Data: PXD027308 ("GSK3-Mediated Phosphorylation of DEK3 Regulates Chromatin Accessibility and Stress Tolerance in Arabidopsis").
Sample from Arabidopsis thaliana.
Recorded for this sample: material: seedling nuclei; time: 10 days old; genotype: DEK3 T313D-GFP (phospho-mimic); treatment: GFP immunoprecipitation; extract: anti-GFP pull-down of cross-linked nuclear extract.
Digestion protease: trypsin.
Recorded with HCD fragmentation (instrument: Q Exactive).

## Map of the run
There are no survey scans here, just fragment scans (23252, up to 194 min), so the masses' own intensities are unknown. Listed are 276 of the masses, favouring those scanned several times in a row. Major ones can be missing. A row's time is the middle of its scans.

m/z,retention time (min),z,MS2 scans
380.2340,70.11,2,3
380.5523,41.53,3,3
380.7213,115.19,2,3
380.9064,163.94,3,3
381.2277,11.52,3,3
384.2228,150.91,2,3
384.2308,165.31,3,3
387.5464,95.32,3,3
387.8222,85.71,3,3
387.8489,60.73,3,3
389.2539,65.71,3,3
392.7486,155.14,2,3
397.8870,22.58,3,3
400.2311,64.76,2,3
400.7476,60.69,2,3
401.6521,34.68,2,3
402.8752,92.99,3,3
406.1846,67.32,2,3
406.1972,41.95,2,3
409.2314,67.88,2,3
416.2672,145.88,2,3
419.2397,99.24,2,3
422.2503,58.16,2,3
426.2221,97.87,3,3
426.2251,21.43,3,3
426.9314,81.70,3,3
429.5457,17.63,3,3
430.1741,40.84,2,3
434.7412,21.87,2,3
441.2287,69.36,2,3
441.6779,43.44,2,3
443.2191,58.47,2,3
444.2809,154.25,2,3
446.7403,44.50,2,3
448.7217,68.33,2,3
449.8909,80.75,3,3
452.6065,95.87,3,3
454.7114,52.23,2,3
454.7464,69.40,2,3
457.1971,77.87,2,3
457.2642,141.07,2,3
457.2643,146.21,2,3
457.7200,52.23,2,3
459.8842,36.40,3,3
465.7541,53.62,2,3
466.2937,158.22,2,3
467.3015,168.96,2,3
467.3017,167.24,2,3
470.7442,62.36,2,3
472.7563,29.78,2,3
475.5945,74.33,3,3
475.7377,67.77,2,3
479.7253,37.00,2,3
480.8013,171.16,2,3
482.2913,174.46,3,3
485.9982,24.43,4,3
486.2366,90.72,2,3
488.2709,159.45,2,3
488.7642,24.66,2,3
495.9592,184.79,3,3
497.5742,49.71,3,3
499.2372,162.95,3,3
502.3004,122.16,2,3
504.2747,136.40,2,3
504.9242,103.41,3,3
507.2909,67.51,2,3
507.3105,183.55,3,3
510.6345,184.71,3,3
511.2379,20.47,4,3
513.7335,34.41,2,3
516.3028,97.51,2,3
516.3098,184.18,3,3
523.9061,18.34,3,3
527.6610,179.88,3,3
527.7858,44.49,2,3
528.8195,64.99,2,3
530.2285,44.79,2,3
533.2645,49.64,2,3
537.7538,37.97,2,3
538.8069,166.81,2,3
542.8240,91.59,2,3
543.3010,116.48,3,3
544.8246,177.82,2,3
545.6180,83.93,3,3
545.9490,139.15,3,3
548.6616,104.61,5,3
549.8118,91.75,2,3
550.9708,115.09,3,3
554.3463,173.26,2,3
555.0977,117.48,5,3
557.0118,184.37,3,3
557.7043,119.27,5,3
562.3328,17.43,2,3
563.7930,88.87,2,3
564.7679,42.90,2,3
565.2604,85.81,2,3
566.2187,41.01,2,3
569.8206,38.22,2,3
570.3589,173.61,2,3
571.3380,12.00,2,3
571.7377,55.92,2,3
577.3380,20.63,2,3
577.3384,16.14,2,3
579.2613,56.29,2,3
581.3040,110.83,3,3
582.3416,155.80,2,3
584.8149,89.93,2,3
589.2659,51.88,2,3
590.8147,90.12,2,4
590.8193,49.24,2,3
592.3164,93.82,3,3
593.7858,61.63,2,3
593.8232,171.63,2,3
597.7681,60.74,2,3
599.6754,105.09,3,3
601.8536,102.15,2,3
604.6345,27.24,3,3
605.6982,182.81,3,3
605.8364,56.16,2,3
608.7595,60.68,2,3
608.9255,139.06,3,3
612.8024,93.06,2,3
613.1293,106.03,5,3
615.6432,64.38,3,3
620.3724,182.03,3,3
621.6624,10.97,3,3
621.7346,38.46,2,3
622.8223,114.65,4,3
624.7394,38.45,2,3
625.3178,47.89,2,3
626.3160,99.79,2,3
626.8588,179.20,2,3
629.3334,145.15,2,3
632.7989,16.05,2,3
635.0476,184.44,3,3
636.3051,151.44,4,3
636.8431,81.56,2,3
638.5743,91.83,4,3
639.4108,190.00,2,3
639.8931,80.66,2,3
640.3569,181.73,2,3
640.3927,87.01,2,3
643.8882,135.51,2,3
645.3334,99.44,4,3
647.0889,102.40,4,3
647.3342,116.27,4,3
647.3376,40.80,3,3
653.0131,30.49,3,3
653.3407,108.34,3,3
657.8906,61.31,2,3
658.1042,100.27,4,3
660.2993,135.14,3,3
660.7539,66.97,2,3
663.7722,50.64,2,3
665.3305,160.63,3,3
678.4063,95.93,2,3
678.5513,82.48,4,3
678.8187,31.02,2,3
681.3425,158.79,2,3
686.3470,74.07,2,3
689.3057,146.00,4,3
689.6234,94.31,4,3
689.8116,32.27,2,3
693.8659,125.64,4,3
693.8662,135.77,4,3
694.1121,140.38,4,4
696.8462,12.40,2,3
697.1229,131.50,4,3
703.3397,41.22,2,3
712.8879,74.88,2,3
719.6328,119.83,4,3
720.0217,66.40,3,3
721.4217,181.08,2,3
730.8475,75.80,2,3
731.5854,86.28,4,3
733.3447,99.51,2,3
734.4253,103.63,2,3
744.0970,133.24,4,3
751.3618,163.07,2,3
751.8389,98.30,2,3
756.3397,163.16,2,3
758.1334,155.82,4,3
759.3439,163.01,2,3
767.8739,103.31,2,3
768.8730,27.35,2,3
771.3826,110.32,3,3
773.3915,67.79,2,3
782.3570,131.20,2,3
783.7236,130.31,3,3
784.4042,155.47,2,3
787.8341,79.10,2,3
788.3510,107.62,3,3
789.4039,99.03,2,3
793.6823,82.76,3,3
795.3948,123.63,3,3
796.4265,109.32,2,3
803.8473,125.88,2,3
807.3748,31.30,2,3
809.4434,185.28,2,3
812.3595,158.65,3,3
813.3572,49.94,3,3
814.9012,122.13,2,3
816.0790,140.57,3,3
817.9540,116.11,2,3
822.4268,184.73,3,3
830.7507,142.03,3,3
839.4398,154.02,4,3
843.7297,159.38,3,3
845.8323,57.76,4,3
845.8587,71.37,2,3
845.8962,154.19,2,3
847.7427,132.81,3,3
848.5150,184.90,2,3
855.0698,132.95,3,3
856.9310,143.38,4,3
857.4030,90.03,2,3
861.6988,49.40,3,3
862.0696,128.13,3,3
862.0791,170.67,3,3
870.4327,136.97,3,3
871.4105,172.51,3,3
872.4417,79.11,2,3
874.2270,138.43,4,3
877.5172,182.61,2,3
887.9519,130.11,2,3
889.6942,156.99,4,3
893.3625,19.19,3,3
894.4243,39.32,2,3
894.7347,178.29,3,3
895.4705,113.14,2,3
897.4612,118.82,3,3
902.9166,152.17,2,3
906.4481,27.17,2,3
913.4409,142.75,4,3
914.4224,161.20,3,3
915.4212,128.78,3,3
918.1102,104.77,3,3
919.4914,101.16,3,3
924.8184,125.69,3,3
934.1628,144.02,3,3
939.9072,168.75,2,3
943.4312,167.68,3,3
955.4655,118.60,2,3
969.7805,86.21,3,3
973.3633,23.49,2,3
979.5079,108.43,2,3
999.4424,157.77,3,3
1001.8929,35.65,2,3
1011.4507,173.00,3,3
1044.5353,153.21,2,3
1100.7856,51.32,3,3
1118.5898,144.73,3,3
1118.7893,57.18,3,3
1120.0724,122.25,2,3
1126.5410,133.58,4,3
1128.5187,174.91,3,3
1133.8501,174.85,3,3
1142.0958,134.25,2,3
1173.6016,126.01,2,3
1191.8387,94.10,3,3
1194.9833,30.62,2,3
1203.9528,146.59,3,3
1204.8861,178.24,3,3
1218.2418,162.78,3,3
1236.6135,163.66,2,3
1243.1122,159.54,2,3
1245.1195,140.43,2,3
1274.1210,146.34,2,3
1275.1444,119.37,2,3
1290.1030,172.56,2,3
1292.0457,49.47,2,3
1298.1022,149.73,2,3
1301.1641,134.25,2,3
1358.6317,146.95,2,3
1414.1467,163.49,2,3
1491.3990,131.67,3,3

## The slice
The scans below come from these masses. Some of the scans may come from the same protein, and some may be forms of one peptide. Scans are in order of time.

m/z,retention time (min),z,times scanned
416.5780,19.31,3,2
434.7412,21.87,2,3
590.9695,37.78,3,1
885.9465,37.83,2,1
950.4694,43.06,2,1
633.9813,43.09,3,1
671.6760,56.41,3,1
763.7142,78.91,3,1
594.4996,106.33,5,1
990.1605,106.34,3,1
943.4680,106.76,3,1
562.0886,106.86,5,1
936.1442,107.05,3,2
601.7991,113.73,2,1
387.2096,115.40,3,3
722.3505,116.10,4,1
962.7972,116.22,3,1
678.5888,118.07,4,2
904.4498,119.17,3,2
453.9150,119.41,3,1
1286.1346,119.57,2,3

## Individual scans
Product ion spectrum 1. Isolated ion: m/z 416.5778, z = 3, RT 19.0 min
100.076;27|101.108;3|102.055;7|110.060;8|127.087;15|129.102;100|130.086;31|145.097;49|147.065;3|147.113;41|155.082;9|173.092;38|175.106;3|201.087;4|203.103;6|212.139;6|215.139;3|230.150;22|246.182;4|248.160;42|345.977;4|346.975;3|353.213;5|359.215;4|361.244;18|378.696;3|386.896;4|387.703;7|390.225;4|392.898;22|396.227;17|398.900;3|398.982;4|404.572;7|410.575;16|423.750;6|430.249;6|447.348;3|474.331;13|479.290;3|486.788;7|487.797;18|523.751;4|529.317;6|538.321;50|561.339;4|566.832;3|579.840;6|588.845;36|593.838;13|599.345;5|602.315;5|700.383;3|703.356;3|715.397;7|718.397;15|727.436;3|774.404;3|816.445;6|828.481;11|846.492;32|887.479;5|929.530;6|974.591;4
Proposed peptide: ATTKKEDIITK
ID confidence: 0.99
What each peak is: 147.113 y1 +K | 248.160 y2 +T | 361.244 y3 +I | 474.331 y4 +I | 718.397 y6 +ED | 846.492 y7 +K | 423.750 y7^2 | 974.591 y8 +K | 487.797 y8^2 | 538.321 y9^2 +T | 359.215 y9^3 | 588.845 y10^2 +T | 392.898 y10^3 | 173.092 b2 +AT | 774.404 b7 | 387.703 b7^2 | 887.479 b8 +I | 129.102 y1-18 | 130.086 y1-17 | 230.150 y2-18 | 700.383 y6-18 | 828.481 y7-18 | 529.317 y9-18^2 | 579.840 y10-18^2 | 155.082 b2-18 | 378.696 b7-18^2 | 145.097 a2 | 410.575 parent-18^3 | 175.106 internal-TT-28 | 203.103 internal-TT | 215.139 internal-IT | 101.108 Imm-K | 102.055 Imm-E

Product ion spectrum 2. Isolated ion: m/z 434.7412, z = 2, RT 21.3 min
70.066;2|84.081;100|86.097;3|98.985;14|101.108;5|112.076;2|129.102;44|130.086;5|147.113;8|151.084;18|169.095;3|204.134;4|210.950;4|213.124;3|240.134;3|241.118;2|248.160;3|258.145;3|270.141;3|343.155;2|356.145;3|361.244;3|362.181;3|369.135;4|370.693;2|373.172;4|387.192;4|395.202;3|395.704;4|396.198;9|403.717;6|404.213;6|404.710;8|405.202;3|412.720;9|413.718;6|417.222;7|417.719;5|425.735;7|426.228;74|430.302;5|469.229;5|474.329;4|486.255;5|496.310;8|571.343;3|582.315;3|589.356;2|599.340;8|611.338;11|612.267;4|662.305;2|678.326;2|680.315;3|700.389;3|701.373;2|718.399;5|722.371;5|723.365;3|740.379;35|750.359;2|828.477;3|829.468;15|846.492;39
Proposed peptide: unknown

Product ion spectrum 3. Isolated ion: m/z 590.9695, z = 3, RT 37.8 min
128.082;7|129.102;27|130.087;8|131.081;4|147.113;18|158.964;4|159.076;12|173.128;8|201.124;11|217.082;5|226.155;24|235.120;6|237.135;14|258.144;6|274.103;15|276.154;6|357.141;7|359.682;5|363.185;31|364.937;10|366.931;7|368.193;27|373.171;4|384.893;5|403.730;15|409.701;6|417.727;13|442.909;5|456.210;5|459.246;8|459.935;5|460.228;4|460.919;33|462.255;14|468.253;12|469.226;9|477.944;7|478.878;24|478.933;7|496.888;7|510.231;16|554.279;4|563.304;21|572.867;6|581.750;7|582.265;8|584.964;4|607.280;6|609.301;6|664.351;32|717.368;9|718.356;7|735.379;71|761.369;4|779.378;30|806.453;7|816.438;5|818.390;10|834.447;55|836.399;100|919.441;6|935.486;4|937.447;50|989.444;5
Proposed peptide: KPHVTGDVTGDTTVSEK
ID confidence: 0.99
What each peak is: 147.113 y1 +K | 276.154 y2 +E | 363.185 y3 +S | 462.255 y4 +V | 563.304 y5 +T | 664.351 y6 +T | 779.378 y7 +D | 836.399 y8 +G | 937.447 y9 +T | 469.226 y9^2 | 226.155 b2 +KP | 735.379 b7 | 368.193 b7^2 | 834.447 b8 +V | 417.727 b8^2 | 935.486 b9 +T | 468.253 b9^2 | 554.279 b11^2 +GD | 129.102 y1-18 | 130.087 y1-17 | 258.144 y2-18 | 761.369 y7-18 | 818.390 y8-18 | 409.701 y8-18^2 | 919.441 y9-18 | 717.368 b7-18 | 718.356 b7-17 | 359.682 b7-17^2 | 816.438 b8-18 | 459.246 b9-18^2 | 806.453 a8 | 584.964 parent-18^3 | 131.081 internal-TG-28 | 159.076 internal-TG | 173.128 internal-VT-28 | 201.124 internal-VT | 217.082 internal-DT | 235.120 internal-PH | 237.135 internal-HV | 274.103 internal-TGD | 373.171 internal-VTGD | 607.280 internal-PHVTGD

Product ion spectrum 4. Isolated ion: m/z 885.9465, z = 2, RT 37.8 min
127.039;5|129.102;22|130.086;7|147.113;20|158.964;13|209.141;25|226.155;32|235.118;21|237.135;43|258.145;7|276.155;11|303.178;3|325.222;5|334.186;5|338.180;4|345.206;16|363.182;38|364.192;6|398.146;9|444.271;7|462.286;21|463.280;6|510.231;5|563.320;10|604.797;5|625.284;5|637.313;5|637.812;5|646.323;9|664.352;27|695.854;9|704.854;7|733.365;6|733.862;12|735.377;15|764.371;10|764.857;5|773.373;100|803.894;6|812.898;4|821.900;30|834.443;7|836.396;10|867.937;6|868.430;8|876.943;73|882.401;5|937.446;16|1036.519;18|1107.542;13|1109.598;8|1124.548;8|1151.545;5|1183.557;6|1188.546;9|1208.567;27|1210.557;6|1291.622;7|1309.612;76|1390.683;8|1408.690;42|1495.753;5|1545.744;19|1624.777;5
The same neutral mass as scan 3, at another charge and at about the same time. The peaks in common include that scan's b7, b8, y1, y2, y3, y6, y8 and y9.
Proposed peptide: KPHVTGDVTGDTTVSEK
ID confidence: 0.99
What each peak is: 147.113 y1 +K | 276.155 y2 +E | 363.182 y3 +S | 664.352 y6 +TTV | 836.396 y8 +GD | 937.446 y9 +T | 1036.519 y10 +V | 1151.545 y11 +D | 1309.612 y13 +TG | 1545.744 y15 +HV | 773.373 y15^2 | 821.900 y16^2 +P | 226.155 b2 +KP | 462.286 b4 +HV | 563.320 b5 +T | 735.377 b7 +GD | 834.443 b8 +V | 1107.542 b11 +TGD | 604.797 b12^2 +T | 1408.690 b14 +TV | 704.854 b14^2 | 1495.753 b15 +S | 1624.777 b16 +E | 812.898 b16^2 | 129.102 y1-18 | 130.086 y1-17 | 258.145 y2-18 | 764.371 y15-18^2 | 764.857 y15-17^2 | 345.206 b3-18 | 444.271 b4-18 | 1291.622 b13-18 | 646.323 b13-18^2 | 1390.683 b14-18 | 695.854 b14-18^2 | 803.894 b16-18^2 | 876.943 parent-18^2 | 209.141 internal-HV-28 | 235.118 internal-PH | 237.135 internal-HV | 334.186 internal-PHV | 338.180 internal-HVT

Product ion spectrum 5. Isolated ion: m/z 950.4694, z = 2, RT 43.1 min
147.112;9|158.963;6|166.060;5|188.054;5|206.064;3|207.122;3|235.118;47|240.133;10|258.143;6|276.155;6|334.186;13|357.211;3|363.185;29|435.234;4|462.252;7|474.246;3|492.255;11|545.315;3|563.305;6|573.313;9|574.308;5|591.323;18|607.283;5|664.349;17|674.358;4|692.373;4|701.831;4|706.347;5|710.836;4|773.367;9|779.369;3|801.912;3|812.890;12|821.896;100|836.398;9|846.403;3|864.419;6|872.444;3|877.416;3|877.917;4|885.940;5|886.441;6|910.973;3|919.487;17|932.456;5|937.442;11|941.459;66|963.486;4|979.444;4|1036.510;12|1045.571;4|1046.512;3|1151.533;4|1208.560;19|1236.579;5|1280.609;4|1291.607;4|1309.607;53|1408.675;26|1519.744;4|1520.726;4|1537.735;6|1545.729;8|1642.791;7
Against scan 3, this peptide measures about 129.04 Da heavier. Recurring here: scan 3's y2, y3, y4, y5, y6, y7, y8 and y9. Shifted by that mass: that scan's b7 to 864.419 (b8 here), b8 to 963.486 (b9 here).
Proposed peptide: EKPHVTGDVTGDTTVSEK
ID confidence: 0.99
What each peak is: 147.112 y1 +K | 276.155 y2 +E | 363.185 y3 +S | 462.252 y4 +V | 563.305 y5 +T | 664.349 y6 +T | 779.369 y7 +D | 836.398 y8 +G | 937.442 y9 +T | 1036.510 y10 +V | 1151.533 y11 +D | 1208.560 y12 +G | 1309.607 y13 +T | 1408.675 y14 +V | 1545.729 y15 +H | 773.367 y15^2 | 1642.791 y16 +P | 821.896 y16^2 | 885.940 y17^2 +K | 258.143 b2 +EK | 492.255 b4 +PH | 591.323 b5 +V | 692.373 b6 +T | 864.419 b8 +GD | 963.486 b9 +V | 1236.579 b12 +TGD | 1537.735 b15 +TTV | 812.890 b16^2 +S | 877.416 b17^2 +E | 1291.607 y13-18 | 240.133 b2-18 | 474.246 b4-18 | 573.313 b5-18 | 674.358 b6-18 | 846.403 b8-18 | 1046.512 b10-18 | 710.836 b14-18^2 | 1519.744 b15-18 | 1520.726 b15-17 | 941.459 parent-18^2 | 207.122 internal-PH-28 | 235.118 internal-PH | 334.186 internal-PHV | 435.234 internal-PHVT | 607.283 internal-PHVTGD | 877.917 b17^2 M+1 | 886.441 y17^2 M+1

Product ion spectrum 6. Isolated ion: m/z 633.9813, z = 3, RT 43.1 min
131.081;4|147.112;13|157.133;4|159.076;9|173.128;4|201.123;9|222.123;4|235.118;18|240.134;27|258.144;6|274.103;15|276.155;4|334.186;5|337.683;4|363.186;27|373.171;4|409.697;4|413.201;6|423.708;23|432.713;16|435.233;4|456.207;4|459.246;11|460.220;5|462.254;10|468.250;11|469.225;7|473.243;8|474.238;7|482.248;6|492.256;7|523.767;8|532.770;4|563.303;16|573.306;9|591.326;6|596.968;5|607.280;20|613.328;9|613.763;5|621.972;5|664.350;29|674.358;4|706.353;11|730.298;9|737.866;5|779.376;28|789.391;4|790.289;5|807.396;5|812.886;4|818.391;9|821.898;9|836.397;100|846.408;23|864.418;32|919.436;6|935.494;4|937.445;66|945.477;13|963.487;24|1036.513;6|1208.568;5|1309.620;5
The same neutral mass as scan 5, in a different charge state and at about the same time. Recurring here: scan 5's y6, y7, y8, y9, y10, y12, y13 and y16^2.
Proposed peptide: EKPHVTGDVTGDTTVSEK
ID confidence: 0.99
What each peak is: 147.112 y1 +K | 276.155 y2 +E | 363.186 y3 +S | 462.254 y4 +V | 563.303 y5 +T | 664.350 y6 +T | 779.376 y7 +D | 836.397 y8 +G | 937.445 y9 +T | 469.225 y9^2 | 1036.513 y10 +V | 1208.568 y12 +GD | 1309.620 y13 +T | 821.898 y16^2 +PHV | 258.144 b2 +EK | 492.256 b4 +PH | 591.326 b5 +V | 864.418 b8 +TGD | 432.713 b8^2 | 963.487 b9 +V | 482.248 b9^2 | 532.770 b10^2 +T | 812.886 b16^2 | 818.391 y8-18 | 409.697 y8-18^2 | 919.436 y9-18 | 460.220 y9-18^2 | 240.134 b2-18 | 674.358 b6-18 | 337.683 b6-18^2 | 846.408 b8-18 | 423.708 b8-18^2 | 945.477 b9-18 | 473.243 b9-18^2 | 523.767 b10-18^2 | 935.494 a9 | 131.081 internal-TG-28 | 159.076 internal-TG | 173.128 internal-VT-28 | 201.123 internal-VT | 235.118 internal-PH | 274.103 internal-TGD | 334.186 internal-PHV | 373.171 internal-VTGD | 435.233 internal-PHVT | 607.280 internal-PHVTGD

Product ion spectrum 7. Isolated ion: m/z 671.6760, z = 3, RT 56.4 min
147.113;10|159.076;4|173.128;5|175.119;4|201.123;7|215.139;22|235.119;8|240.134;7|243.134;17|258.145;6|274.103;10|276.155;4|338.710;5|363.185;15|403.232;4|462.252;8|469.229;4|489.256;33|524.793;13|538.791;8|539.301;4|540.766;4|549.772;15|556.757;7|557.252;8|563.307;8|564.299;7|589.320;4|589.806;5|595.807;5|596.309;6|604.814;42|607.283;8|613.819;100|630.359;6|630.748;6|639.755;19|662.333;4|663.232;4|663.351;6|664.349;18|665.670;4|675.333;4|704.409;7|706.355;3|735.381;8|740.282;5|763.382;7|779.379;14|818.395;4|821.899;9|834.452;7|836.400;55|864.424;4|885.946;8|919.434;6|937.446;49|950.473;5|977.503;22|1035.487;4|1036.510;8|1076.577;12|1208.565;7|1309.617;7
Relative to scan 5, this peptide measures about 113.08 Da heavier. Shared peaks include scan 5's y7, y8, y9, y10, y12, y13, y16^2 and y17^2. Moved by the same mass: scan 5's b5 to 704.409 (b6 here), b8 to 977.503 (b9 here), b9 to 1076.577 (b10 here).
Proposed peptide: LEKPHVTGDVTGDTTVSEK
ID confidence: 0.99
What each peak is: 147.113 y1 +K | 276.155 y2 +E | 363.185 y3 +S | 462.252 y4 +V | 563.307 y5 +T | 664.349 y6 +T | 779.379 y7 +D | 836.400 y8 +G | 937.446 y9 +T | 469.229 y9^2 | 1036.510 y10 +V | 1208.565 y12 +GD | 1309.617 y13 +T | 821.899 y16^2 +PHV | 885.946 y17^2 +K | 950.473 y18^2 +E | 243.134 b2 +LE | 704.409 b6 | 403.232 b7^2 +T | 977.503 b9 +GD | 489.256 b9^2 | 1076.577 b10 +V | 538.791 b10^2 | 589.320 b11^2 +T | 675.333 b13^2 +GD | 258.145 y2-18 | 818.395 y8-18 | 919.434 y9-18 | 215.139 a2 | 665.670 parent-18^3 | 159.076 internal-TG | 173.128 internal-VT-28 | 201.123 internal-VT | 235.119 internal-PH | 274.103 internal-TGD | 607.283 internal-PHVTGD

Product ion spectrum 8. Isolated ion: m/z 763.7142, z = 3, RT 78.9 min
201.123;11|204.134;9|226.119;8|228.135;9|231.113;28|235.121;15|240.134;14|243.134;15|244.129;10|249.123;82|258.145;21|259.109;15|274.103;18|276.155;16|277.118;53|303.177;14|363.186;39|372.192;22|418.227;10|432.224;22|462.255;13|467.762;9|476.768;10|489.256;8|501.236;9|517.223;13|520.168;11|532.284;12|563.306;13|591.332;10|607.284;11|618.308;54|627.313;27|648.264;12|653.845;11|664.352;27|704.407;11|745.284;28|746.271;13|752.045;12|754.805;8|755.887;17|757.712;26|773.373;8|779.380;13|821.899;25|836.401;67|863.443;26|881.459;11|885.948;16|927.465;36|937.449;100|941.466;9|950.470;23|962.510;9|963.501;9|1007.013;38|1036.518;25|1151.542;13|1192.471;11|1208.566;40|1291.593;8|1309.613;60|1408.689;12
Relative to scan 7, this peptide measures about 276.11 Da heavier. Shared peaks include that scan's y8, y9, y10, y12, y13, y16^2, y17^2 and y18^2. Shifted by that mass, divided by the ion's charge: scan 7's b9^2 to 627.313 (b11^2 here).
Proposed peptide: EFLEKPHVTGDVTGDTTVSEK
ID confidence: 0.99
What each peak is: 276.155 y2 +EK | 363.186 y3 +S | 462.255 y4 +V | 563.306 y5 +T | 664.352 y6 +T | 779.380 y7 +D | 836.401 y8 +G | 937.449 y9 +T | 1036.518 y10 +V | 1151.542 y11 +D | 1208.566 y12 +G | 1309.613 y13 +T | 1408.689 y14 +V | 773.373 y15^2 +H | 821.899 y16^2 +P | 885.948 y17^2 +K | 950.470 y18^2 +E | 1007.013 y19^2 +L | 277.118 b2 +EF | 881.459 b7 | 627.313 b11^2 | 755.887 b14^2 +VTG | 258.145 y2-18 | 1291.593 y13-18 | 941.466 y18-18^2 | 259.109 b2-18 | 372.192 b3-18 | 501.236 b4-18 | 863.443 b7-18 | 432.224 b7-18^2 | 962.510 b8-18 | 963.501 b8-17 | 532.284 b9-18^2 | 618.308 b11-18^2 | 249.123 a2 | 757.712 parent-18^3 | 201.123 internal-VT | 235.121 internal-PH | 243.134 internal-LE | 274.103 internal-TGD | 607.284 internal-PHVTGD

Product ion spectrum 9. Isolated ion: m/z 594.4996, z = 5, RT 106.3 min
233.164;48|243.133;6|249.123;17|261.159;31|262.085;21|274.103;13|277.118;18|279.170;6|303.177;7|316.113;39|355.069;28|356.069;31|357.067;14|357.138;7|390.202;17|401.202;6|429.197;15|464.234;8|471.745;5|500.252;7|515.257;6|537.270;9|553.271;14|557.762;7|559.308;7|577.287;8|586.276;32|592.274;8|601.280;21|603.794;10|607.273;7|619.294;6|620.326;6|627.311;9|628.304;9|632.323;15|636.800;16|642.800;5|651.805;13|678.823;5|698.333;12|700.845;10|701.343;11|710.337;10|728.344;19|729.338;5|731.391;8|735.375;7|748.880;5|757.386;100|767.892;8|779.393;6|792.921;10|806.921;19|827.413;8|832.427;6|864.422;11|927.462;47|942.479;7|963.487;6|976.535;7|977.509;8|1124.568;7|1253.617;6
Proposed peptide: unidentified

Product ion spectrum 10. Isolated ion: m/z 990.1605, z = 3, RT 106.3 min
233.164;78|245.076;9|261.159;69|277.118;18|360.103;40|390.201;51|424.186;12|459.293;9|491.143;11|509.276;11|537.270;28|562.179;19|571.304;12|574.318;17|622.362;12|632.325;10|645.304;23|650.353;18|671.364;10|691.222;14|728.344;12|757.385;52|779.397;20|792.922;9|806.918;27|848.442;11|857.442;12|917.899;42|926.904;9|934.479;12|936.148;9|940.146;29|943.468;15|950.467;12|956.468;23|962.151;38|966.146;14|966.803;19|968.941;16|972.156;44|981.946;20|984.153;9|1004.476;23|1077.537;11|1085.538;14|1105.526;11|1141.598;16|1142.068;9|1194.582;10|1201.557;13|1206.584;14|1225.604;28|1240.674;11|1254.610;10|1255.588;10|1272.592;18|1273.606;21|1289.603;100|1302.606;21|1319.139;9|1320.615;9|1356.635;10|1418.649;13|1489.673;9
Proposed peptide: LFEFLEKPHVTGDVTGDTTVSEK[Hex]EK
ID confidence: 0.60
Lower-ranked matches: LFEFLEKPHVTGDVTGDTTVSEKEK[Hex] - 0.20
The doubt is over which residue is modified.
What each peak is under the best match: 1255.588 y10 | 1356.635 y11 +T | 261.159 b2 +LF | 390.201 b3 +E | 537.270 b4 +F | 650.353 b5 +L | 779.397 b6 +E | 1141.598 b9 +KPH | 571.304 b9^2 | 1240.674 b10 +V | 671.364 b11^2 +T | 757.385 b13^2 +GD | 806.918 b14^2 +V | 857.442 b15^2 +T | 943.468 b17^2 +GD | 848.442 b15-18^2 | 1085.538 b20-17^2 | 233.164 a2 | 509.276 a4 | 622.362 a5 | 984.153 parent-18^3 | 424.186 internal-FEF

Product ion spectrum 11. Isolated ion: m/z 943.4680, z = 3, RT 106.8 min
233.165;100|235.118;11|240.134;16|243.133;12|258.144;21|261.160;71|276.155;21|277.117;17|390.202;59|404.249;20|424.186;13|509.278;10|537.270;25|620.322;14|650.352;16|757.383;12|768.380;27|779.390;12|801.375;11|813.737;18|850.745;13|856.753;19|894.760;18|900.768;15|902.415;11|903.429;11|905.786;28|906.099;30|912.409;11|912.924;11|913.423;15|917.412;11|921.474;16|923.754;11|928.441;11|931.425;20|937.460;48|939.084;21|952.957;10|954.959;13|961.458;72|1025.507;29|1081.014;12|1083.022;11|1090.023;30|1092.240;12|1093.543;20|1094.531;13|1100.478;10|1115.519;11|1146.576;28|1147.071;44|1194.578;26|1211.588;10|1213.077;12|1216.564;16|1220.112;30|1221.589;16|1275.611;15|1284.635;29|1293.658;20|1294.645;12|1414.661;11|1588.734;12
Proposed peptide: LFEFLEKPHVTGDVTGDTTVSEKEK, carrying a sodium ion in place of a proton (+21.982 Da) at an undetermined site
ID confidence: 0.90
What each peak is: 276.155 y2 +EK | 404.249 y3 +K | 620.322 y5 +SE | 921.474 y8 +TTV | 1093.543 y10 +GD | 1194.578 y11 +T | 1293.658 y12 +V | 1588.734 y15 +TGD[Cation:Na] | 912.924 y17^2 +HV | 961.458 y18^2 +P | 1025.507 y19^2 +K | 1090.023 y20^2 +E | 1146.576 y21^2 +L | 1220.112 y22^2 +F | 813.737 y22^3 | 1284.635 y23^2 +E | 856.753 y23^3 | 261.160 b2 +LF | 390.202 b3 +E | 537.270 b4 +F | 650.352 b5 +L | 779.390 b6 +E | 768.380 b13^2 | 1213.077 b22^2 | 258.144 y2-18 | 952.957 y18-17^2 | 1081.014 y20-18^2 | 1211.588 y22-17^2 | 1275.611 y23-18^2 | 233.165 a2 | 509.278 a4 | 937.460 parent-18^3 | 235.118 internal-PH | 243.133 internal-LE | 277.117 internal-FE | 424.186 internal-FEF | 913.423 y17^2 M+1 | 1147.071 y21^2 M+1

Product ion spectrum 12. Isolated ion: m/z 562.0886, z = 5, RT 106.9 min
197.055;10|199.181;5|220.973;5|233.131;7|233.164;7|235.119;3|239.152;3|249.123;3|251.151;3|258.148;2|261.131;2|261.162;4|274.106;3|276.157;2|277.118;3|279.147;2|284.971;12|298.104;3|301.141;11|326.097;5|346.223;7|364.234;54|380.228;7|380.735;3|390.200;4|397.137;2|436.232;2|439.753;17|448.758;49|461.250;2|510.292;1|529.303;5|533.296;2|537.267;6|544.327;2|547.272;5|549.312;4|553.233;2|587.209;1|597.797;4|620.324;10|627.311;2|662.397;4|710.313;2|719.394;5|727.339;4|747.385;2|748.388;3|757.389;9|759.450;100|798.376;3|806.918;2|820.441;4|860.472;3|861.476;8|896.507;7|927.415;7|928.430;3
Compared with scan 11, this peptide measures about 21.98 Da lighter. Recurring here: scan 11's b2, b3, b4, y2 and y5. Shifted by that mass, divided by the ion's charge: that scan's b13^2 to 757.389.
Proposed peptide: LFEFLEKPHVTGDVTGDTTVSEKEK
ID confidence: 0.99
What each peak is: 276.157 y2 +EK | 533.296 y4 +EK | 620.324 y5 +S | 719.394 y6 +V | 820.441 y7 +T | 461.250 y8^2 +T | 547.272 y10^2 +GD | 597.797 y11^2 +T | 261.162 b2 +LF | 390.200 b3 +E | 537.267 b4 +F | 757.389 b13^2 | 806.918 b14^2 +V | 258.148 y2-18 | 748.388 b13-18^2 | 233.164 a2

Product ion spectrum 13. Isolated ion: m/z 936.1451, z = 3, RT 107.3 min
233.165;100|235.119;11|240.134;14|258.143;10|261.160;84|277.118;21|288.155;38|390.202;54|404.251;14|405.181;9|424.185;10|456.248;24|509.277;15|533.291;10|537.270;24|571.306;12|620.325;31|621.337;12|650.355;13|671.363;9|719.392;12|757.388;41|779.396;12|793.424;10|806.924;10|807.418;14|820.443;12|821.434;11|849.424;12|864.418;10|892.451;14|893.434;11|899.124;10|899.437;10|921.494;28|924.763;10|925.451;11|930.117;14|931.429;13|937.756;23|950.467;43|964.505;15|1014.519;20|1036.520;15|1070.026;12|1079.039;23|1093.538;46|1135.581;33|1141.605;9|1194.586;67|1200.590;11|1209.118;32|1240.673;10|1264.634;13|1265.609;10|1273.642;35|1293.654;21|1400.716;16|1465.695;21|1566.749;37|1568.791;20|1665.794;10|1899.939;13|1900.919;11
The same neutral mass as scan 12, in a different charge state and at about the same time. Recurring here: scan 12's b3, b4, b13^2, b14^2, y4, y5, y6 and y7.
Proposed peptide: LFEFLEKPHVTGDVTGDTTVSEKEK
ID confidence: 0.99
What each peak is: 404.251 y3 +KEK | 533.291 y4 +E | 620.325 y5 +S | 719.392 y6 +V | 820.443 y7 +T | 921.494 y8 +T | 1036.520 y9 +D | 1093.538 y10 +G | 1194.586 y11 +T | 1293.654 y12 +V | 1465.695 y14 +GD | 1566.749 y15 +T | 1899.939 y18 +PHV | 950.467 y18^2 | 1014.519 y19^2 +K | 1079.039 y20^2 +E | 1135.581 y21^2 +L | 1209.118 y22^2 +F | 1273.642 y23^2 +E | 849.424 y23^3 | 261.160 b2 +LF | 390.202 b3 +E | 537.270 b4 +F | 650.355 b5 +L | 779.396 b6 +E | 1141.605 b9 +KPH | 571.306 b9^2 | 1240.673 b10 +V | 671.363 b11^2 +T | 757.388 b13^2 +GD | 806.924 b14^2 +V | 258.143 y2-18 | 893.434 y17-17^2 | 1070.026 y20-18^2 | 1200.590 y22-17^2 | 1264.634 y23-18^2 | 233.165 a2 | 509.277 a4 | 235.119 internal-PH | 277.118 internal-FE | 288.155 internal-TVS | 424.185 internal-FEF | 807.418 b14^2 M+1

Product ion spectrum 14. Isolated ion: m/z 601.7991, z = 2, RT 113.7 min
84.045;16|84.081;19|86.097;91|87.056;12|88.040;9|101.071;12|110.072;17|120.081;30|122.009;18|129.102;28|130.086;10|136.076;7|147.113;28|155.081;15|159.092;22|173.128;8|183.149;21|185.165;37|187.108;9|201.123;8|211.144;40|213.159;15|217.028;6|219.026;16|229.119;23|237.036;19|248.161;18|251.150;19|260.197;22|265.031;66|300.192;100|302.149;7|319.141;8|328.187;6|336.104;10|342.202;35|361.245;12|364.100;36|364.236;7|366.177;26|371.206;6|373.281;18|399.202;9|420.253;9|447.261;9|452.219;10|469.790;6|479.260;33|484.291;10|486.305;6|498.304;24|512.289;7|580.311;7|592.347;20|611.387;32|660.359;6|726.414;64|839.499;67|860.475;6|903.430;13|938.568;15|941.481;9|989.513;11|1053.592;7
Proposed peptide: C[+45.9877]DVLDIHITK
ID confidence: 0.90
What each peak is: 147.113 y1 +K | 248.161 y2 +T | 361.245 y3 +I | 498.304 y4 +H | 611.387 y5 +I | 726.414 y6 +D | 839.499 y7 +L | 420.253 y7^2 | 938.568 y8 +V | 469.790 y8^2 | 1053.592 y9 +D | 265.031 b2 +C[+45.9877]D | 364.100 b3 +V | 129.102 y1-18 | 130.086 y1-17 | 122.009 a1 | 237.036 a2 | 336.104 a3 | 185.165 internal-VL-28 | 201.123 internal-LD-28 | 213.159 internal-VL | 229.119 internal-LD | 251.150 internal-IH | 328.187 internal-DVL | 342.202 internal-LDI | 364.236 internal-IHI | 366.177 internal-DIH | 479.260 internal-LDIH | 84.081 Imm-K-17 | 86.097 Imm-L/I | 88.040 Imm-D | 110.072 Imm-H

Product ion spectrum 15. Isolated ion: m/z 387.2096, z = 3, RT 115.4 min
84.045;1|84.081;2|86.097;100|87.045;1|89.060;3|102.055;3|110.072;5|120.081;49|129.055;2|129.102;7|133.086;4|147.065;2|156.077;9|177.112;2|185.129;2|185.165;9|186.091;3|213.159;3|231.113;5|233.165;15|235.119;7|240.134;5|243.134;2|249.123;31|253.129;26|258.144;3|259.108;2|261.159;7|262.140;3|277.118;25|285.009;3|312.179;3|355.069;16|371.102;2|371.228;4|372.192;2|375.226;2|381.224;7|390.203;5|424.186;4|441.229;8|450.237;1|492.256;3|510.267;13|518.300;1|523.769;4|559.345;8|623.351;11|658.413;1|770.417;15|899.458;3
Against scan 13, this peptide measures about 1646.81 Da lighter. Recurring here: that scan's b2 and b3. Shifted by that mass, divided by the ion's charge: that scan's y18 to 253.129 (y2 here), y21^2 to 312.179 (y5^2 here), y23^2 to 450.237 (y7^2 here).
Proposed peptide: LFEFLEKPH
ID confidence: 0.99
What each peak is: 156.077 y1 +H | 253.129 y2 +P | 381.224 y3 +K | 510.267 y4 +E | 623.351 y5 +L | 312.179 y5^2 | 770.417 y6 +F | 899.458 y7 +E | 450.237 y7^2 | 523.769 y8^2 +F | 261.159 b2 +LF | 390.203 b3 +E | 235.119 y2-18 | 492.256 y4-18 | 441.229 y7-18^2 | 372.192 b3-18 | 233.165 a2 | 240.134 internal-EK-18 | 243.134 internal-LE | 249.123 internal-FE-28 | 258.144 internal-EK | 259.108 internal-FE-18 | 277.118 internal-FE | 371.228 internal-LEK | 424.186 internal-FEF | 518.300 internal-FLEK | 84.045 Imm-E-18 | 84.081 Imm-K-17 | 86.097 Imm-L/I | 102.055 Imm-E | 110.072 Imm-H | 120.081 Imm-F

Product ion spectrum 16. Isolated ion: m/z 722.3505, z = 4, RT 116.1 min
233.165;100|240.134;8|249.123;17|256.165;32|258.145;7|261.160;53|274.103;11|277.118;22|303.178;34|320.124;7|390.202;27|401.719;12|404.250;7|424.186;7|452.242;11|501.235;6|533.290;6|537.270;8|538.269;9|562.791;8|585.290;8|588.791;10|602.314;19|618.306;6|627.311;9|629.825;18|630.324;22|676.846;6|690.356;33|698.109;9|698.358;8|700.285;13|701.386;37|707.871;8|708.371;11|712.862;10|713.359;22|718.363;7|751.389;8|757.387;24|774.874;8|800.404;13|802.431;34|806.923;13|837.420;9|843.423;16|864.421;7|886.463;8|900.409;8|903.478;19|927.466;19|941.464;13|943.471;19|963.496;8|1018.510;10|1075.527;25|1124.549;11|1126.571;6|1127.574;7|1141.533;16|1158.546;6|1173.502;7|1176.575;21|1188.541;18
Against scan 13, the neutral mass is about 79.96 Da heavier. The peaks in common include that scan's b2, b3, b4, b13^2, b14^2, y3 and y4. Moved by the same mass: scan 13's y5 to 700.285, y7 to 900.409, y10 to 1173.502.
Proposed peptide: LFEFLEKPHVTGDVTGDTTVS[Phospho]EKEK
ID confidence: 0.99
What each peak is: 404.250 y3 +KEK | 533.290 y4 +E | 700.285 y5 +S[Phospho] | 900.409 y7 +TV | 501.235 y8^2 +T | 1173.502 y10 +GD | 261.160 b2 +LF | 390.202 b3 +E | 537.270 b4 +F | 757.387 b13^2 | 806.923 b14^2 +V | 943.471 b17^2 +TGD | 258.145 y2-18 | 602.314 y5-98 | 701.386 y6-98 | 802.431 y7-98 | 401.719 y7-98^2 | 903.478 y8-98 | 452.242 y8-98^2 | 1018.510 y9-98 | 1075.527 y10-98 | 538.269 y10-98^2 | 1176.575 y11-98 | 588.791 y11-98^2 | 774.874 y15-98^2 | 941.464 y18-98^2 | 1126.571 y21-98^2 | 562.791 b9-17^2 | 233.165 a2 | 249.123 internal-FE-28 | 274.103 internal-TGD | 277.118 internal-FE | 424.186 internal-FEF

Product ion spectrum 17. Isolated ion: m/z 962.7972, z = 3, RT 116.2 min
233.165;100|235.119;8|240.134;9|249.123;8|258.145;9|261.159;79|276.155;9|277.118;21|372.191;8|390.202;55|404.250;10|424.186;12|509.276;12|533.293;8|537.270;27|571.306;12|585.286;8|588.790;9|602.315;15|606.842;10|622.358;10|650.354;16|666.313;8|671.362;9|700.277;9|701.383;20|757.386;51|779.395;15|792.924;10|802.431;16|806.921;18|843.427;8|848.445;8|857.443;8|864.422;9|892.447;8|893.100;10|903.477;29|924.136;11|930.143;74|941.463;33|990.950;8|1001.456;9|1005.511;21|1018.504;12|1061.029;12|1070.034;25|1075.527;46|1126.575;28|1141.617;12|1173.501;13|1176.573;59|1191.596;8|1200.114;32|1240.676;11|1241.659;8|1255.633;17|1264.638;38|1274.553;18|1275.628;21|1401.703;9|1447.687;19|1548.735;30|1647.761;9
The same neutral mass as scan 16, at another charge and at about the same time. Recurring here: that scan's b2, b3, b4, b13^2, b14^2, y3, y4 and y10.
Proposed peptide: LFEFLEKPHVTGDVTGDTTVS[Phospho]EKEK
ID confidence: 0.99
What each peak is: 276.155 y2 +EK | 404.250 y3 +K | 533.293 y4 +E | 1001.456 y8 | 1173.501 y10 +GD | 1274.553 y11 +T | 261.159 b2 +LF | 390.202 b3 +E | 537.270 b4 +F | 650.354 b5 +L | 779.395 b6 +E | 571.306 b9^2 +KPH | 1240.676 b10 +V | 671.362 b11^2 +T | 757.386 b13^2 +GD | 806.921 b14^2 +V | 857.443 b15^2 +T | 258.145 y2-18 | 602.315 y5-98 | 701.383 y6-98 | 802.431 y7-98 | 903.477 y8-98 | 1018.504 y9-98 | 1075.527 y10-98 | 1176.573 y11-98 | 588.790 y11-98^2 | 1447.687 y14-98 | 1548.735 y15-98 | 941.463 y18-98^2 | 1005.511 y19-98^2 | 1070.034 y20-98^2 | 1126.575 y21-98^2 | 1200.114 y22-98^2 | 1264.638 y23-98^2 | 372.191 b3-18 | 848.445 b15-18^2 | 233.165 a2 | 509.276 a4 | 622.358 a5 | 930.143 parent-98^3 | 235.119 internal-PH | 249.123 internal-FE-28 | 277.118 internal-FE | 424.186 internal-FEF

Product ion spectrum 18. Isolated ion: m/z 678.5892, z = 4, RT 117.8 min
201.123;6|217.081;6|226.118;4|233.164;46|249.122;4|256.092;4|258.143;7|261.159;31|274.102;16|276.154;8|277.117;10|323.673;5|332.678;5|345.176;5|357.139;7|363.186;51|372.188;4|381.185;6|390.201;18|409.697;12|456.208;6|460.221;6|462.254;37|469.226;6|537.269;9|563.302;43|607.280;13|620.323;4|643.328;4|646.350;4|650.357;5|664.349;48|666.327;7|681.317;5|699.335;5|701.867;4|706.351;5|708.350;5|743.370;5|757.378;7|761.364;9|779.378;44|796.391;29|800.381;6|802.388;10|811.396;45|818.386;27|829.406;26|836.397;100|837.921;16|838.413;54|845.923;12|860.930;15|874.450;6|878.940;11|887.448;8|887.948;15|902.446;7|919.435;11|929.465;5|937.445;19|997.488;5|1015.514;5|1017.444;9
Proposed peptide: LFEFLEK[Hex]PHVTGDVTGDTTVSEK
ID confidence: 0.30
What each peak is: 276.154 y2 +EK | 363.186 y3 +S | 462.254 y4 +V | 563.302 y5 +T | 664.349 y6 +T | 332.678 y6^2 | 779.378 y7 +D | 836.397 y8 +G | 937.445 y9 +T | 469.226 y9^2 | 261.159 b2 +LF | 390.201 b3 +E | 537.269 b4 +F | 650.357 b5 +L | 701.867 b10^2 | 838.413 b13^2 +TGD | 887.948 b14^2 +V | 258.143 y2-18 | 345.176 y3-18 | 323.673 y6-18^2 | 761.364 y7-18 | 381.185 y7-18^2 | 818.386 y8-18 | 409.697 y8-18^2 | 919.435 y9-18 | 460.221 y9-18^2 | 372.188 b3-18 | 643.328 b9-18^2 | 829.406 b13-18^2 | 878.940 b14-18^2 | 929.465 b15-18^2 | 233.164 a2 | 201.123 internal-VT | 217.081 internal-DT | 249.122 internal-FE-28 | 256.092 internal-TGD-18 | 274.102 internal-TGD | 277.117 internal-FE | 607.280 internal-PHVTGD

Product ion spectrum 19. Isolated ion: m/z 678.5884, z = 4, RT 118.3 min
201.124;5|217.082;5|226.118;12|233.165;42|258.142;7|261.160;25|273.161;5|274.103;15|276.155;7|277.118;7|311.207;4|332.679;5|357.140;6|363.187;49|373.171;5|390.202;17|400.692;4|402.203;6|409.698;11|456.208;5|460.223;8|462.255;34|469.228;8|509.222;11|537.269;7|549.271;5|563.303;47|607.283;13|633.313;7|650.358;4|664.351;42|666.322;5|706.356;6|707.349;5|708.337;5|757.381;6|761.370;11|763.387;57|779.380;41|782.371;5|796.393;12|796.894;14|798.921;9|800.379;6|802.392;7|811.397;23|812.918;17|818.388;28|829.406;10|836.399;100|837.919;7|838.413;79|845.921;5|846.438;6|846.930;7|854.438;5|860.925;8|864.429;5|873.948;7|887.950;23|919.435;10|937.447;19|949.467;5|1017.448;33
Proposed peptide: LFEFLEK[Hex]PHVTGDVTGDTTVSEK
ID confidence: 0.45
What each peak is: 276.155 y2 +EK | 363.187 y3 +S | 462.255 y4 +V | 563.303 y5 +T | 664.351 y6 +T | 332.679 y6^2 | 779.380 y7 +D | 836.399 y8 +G | 937.447 y9 +T | 469.228 y9^2 | 261.160 b2 +LF | 390.202 b3 +E | 537.269 b4 +F | 650.358 b5 +L | 838.413 b13^2 | 887.950 b14^2 +V | 258.142 y2-18 | 761.370 y7-18 | 818.388 y8-18 | 409.698 y8-18^2 | 919.435 y9-18 | 460.223 y9-18^2 | 829.406 b13-18^2 | 233.165 a2 | 201.124 internal-VT | 217.082 internal-DT | 274.103 internal-TGD | 277.118 internal-FE | 373.171 internal-VTGD | 607.283 internal-PHVTGD

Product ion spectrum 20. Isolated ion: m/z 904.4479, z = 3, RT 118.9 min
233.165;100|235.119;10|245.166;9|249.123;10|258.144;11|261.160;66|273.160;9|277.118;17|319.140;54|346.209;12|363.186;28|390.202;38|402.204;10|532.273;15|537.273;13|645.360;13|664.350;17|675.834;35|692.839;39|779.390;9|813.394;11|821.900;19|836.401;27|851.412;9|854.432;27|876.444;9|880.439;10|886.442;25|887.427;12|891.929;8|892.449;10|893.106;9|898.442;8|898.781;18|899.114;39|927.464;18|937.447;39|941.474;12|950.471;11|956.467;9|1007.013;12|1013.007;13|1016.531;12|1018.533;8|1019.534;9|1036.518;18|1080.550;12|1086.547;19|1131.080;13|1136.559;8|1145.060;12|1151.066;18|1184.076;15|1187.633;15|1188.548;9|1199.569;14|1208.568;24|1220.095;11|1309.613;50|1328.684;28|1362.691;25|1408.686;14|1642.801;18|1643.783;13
Relative to scan 12, this peptide measures about 95.08 Da lighter. Recurring here: scan 12's b2, b3 and b4.
Proposed peptide: LFEFLEK[Hex]PHVTGDVTGDTTVSEK
ID confidence: 0.85
What each peak is: 363.186 y3 +SEK | 664.350 y6 +TTV | 836.401 y8 +GD | 937.447 y9 +T | 1036.518 y10 +V | 1208.568 y12 +GD | 1309.613 y13 +T | 1408.686 y14 +V | 1642.801 y16 +PH | 821.900 y16^2 | 261.160 b2 +LF | 390.202 b3 +E | 537.273 b4 +F | 779.390 b6 +LE | 258.144 y2-18 | 813.394 y16-17^2 | 233.165 a2 | 898.442 parent-18^3 | 898.781 parent-17^3 | 235.119 internal-PH | 249.123 internal-FE-28 | 277.118 internal-FE | 899.114 parent-17^3 M+1

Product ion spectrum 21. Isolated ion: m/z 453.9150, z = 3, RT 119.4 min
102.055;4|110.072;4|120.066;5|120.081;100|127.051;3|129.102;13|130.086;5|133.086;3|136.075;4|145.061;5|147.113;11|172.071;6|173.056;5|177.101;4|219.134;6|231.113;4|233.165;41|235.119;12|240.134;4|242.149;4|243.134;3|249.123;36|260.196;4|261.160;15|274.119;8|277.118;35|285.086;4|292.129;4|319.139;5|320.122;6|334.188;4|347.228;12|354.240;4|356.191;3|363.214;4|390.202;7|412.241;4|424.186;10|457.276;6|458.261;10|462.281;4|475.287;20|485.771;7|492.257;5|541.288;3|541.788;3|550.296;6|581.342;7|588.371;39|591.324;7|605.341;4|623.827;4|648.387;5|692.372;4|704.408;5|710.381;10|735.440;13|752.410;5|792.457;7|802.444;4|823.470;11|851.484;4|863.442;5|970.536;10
Relative to scan 15, this peptide measures about 200.12 Da heavier. Shared peaks include that scan's b2 and b3. Shifted by that mass, divided by the ion's charge: scan 15's y1 to 356.191 (y3 here), y3 to 581.342 (y5 here), y4 to 710.381 (y6 here), y5 to 823.470 (y7 here), y5^2 to 412.241 (y7^2 here).
Proposed peptide: LFEFLEKPHVT
ID confidence: 0.99
What each peak is: 120.066 y1 +T | 219.134 y2 +V | 356.191 y3 +H | 581.342 y5 +KP | 710.381 y6 +E | 823.470 y7 +L | 412.241 y7^2 | 970.536 y8 +F | 485.771 y8^2 | 550.296 y9^2 +E | 623.827 y10^2 +F | 261.160 b2 +LF | 390.202 b3 +E | 102.055 y1-18 | 692.372 y6-18 | 541.288 y9-18^2 | 541.788 y9-17^2 | 233.165 a2 | 235.119 internal-PH | 243.134 internal-LE | 249.123 internal-FE-28 | 277.118 internal-FE | 334.188 internal-PHV | 363.214 internal-KPH | 424.186 internal-FEF | 462.281 internal-KPHV | 492.257 internal-EKPH | 110.072 Imm-H | 120.081 Imm-F

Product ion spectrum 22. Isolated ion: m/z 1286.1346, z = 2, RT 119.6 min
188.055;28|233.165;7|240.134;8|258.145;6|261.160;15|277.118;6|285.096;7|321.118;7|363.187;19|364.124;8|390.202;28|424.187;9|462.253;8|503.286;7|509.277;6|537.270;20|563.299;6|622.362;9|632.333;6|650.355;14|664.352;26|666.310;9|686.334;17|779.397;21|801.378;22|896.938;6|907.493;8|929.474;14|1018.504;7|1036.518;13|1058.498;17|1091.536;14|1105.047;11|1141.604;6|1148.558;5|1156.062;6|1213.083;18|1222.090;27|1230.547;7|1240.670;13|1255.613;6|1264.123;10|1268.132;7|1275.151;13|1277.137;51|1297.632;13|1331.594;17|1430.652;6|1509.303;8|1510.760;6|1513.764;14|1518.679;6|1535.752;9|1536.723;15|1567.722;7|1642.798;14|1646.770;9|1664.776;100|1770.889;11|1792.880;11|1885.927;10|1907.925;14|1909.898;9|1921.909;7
Against scan 11, the neutral mass is about 257.13 Da lighter. Recurring here: scan 11's b2, b3, b4, b5, b6 and b22^2. Moved by the same mass, divided by the ion's charge: scan 11's y5 to 363.187 (y3 here), y8 to 664.352 (y6 here), y15 to 1331.594 (y13 here), y19^2 to 896.938 (y17^2 here), y22^2 to 1091.536 (y20^2 here).
Proposed peptide: LFEFLEKPHVTGDVTGDTTVSEK plus a sodium ion in place of a proton (+21.982 Da), site not determined
ID confidence: 0.90
What each peak is: 363.187 y3 +SEK | 462.253 y4 +V | 563.299 y5 +T | 664.352 y6 +T | 1058.498 y10 | 1230.547 y12 +GD | 1331.594 y13 +T | 1430.652 y14 +V | 1567.722 y15 +H | 1664.776 y16 +P | 1792.880 y17 +K | 896.938 y17^2 | 1921.909 y18 +E | 1091.536 y20^2 +FL | 1156.062 y21^2 +E | 261.160 b2 +LF | 390.202 b3 +E | 537.270 b4 +F | 650.355 b5 +L | 779.397 b6 +E | 907.493 b7 +K | 1141.604 b9 +PH | 1240.670 b10 +V | 1513.764 b13 +TGD | 1770.889 b16 +VTG | 1907.925 b17 +D[Cation:Na] | 1105.047 b20^2 +TTV | 1148.558 b21^2 +S | 1213.083 b22^2 +E | 258.145 y2-18 | 1646.770 y16-18 | 233.165 a2 | 509.277 a4 | 622.362 a5 | 1277.137 parent-18^2 | 277.118 internal-FE | 424.187 internal-FEF

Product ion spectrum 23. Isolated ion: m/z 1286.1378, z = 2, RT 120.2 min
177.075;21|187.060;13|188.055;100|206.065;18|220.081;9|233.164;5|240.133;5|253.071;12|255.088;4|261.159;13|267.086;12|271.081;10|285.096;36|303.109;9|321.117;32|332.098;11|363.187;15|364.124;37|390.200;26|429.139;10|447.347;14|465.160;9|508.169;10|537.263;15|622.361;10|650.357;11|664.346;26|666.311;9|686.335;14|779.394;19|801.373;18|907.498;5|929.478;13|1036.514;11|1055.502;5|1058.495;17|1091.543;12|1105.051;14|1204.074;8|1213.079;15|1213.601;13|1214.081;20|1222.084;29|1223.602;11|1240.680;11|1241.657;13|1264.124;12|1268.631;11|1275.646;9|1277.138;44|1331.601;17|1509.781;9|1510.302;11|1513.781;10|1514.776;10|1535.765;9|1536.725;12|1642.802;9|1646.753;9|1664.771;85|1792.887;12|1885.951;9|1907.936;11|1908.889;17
The same precursor as scan 22. Recurring here: that scan's b22^2, y3, y6, y10, y13, y16, y17 and y20^2.
Proposed peptide: LFEFLEKPHVTGDVTGDTTVSEK, carrying a sodium ion in place of a proton (+21.982 Da) at an undetermined site
ID confidence: 0.90
What each peak is: 363.187 y3 +SEK | 664.346 y6 +TTV | 801.373 y7 +D[Cation:Na] | 1058.495 y10 +VTG | 1331.601 y13 +TGD | 666.311 y13^2 | 1664.771 y16 +PHV | 1792.887 y17 +K | 1091.543 y20^2 +FLE | 261.159 b2 +LF | 390.200 b3 +E | 537.263 b4 +F | 650.357 b5 +L | 779.394 b6 +E | 907.498 b7 +K | 1240.680 b10 +PHV | 1513.781 b13 +TGD | 1907.936 b17 | 1055.502 b19^2 +TT | 1105.051 b20^2 +V | 1213.079 b22^2 +SE | 1646.753 y16-18 | 1204.074 b22-18^2 | 233.164 a2 | 622.361 a5 | 1277.138 parent-18^2 | 1514.776 b13 M+1

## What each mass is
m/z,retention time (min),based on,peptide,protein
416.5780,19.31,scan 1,ATTKKEDIITK,DEK3
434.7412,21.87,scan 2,unassigned,-
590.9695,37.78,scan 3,KPHVTGDVTGDTTVSEK,DEK3
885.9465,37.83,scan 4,KPHVTGDVTGDTTVSEK,DEK3
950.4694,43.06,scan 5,EKPHVTGDVTGDTTVSEK,DEK3
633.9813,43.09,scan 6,EKPHVTGDVTGDTTVSEK,DEK3
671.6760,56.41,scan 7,LEKPHVTGDVTGDTTVSEK,DEK3
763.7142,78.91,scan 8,EFLEKPHVTGDVTGDTTVSEK,DEK3
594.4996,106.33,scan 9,unassigned,-
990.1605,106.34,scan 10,LFEFLEKPHVTGDVTGDTTVSEK[Hex]EK (site uncertain),DEK3
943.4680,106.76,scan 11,"LFEFLEKPHVTGDVTGDTTVSEKEK, carrying a sodium ion in place of a proton (+21.982 Da) at an undetermined site",DEK3
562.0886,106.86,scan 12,LFEFLEKPHVTGDVTGDTTVSEKEK,DEK3
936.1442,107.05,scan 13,LFEFLEKPHVTGDVTGDTTVSEKEK,DEK3
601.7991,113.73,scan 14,C[+45.9877]DVLDIHITK,DEK3
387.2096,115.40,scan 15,LFEFLEKPH,DEK3
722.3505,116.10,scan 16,LFEFLEKPHVTGDVTGDTTVS[Phospho]EKEK,DEK3
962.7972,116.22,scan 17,LFEFLEKPHVTGDVTGDTTVS[Phospho]EKEK,DEK3
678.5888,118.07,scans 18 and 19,LFEFLEK[Hex]PHVTGDVTGDTTVSEK (only a guess),"DEK3, if the peptide is right"
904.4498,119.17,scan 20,LFEFLEK[Hex]PHVTGDVTGDTTVSEK,DEK3
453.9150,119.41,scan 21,LFEFLEKPHVT,DEK3
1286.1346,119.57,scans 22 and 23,"LFEFLEKPHVTGDVTGDTTVSEK plus a sodium ion in place of a proton (+21.982 Da), site not determined",DEK3

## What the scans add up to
- Scans 1, 3, 4, 5, 6, 7, 8, 10, 11, 12, 13, 14, 15, 16, 17, 20, 21, 22 and 23: 10 peptides of DEK domain-containing chromatin-associated protein 3 (DEK3, Q9SUA1). These scans cover residues 427-472 of its 763 residues. Scans 18 and 19 may belong here too.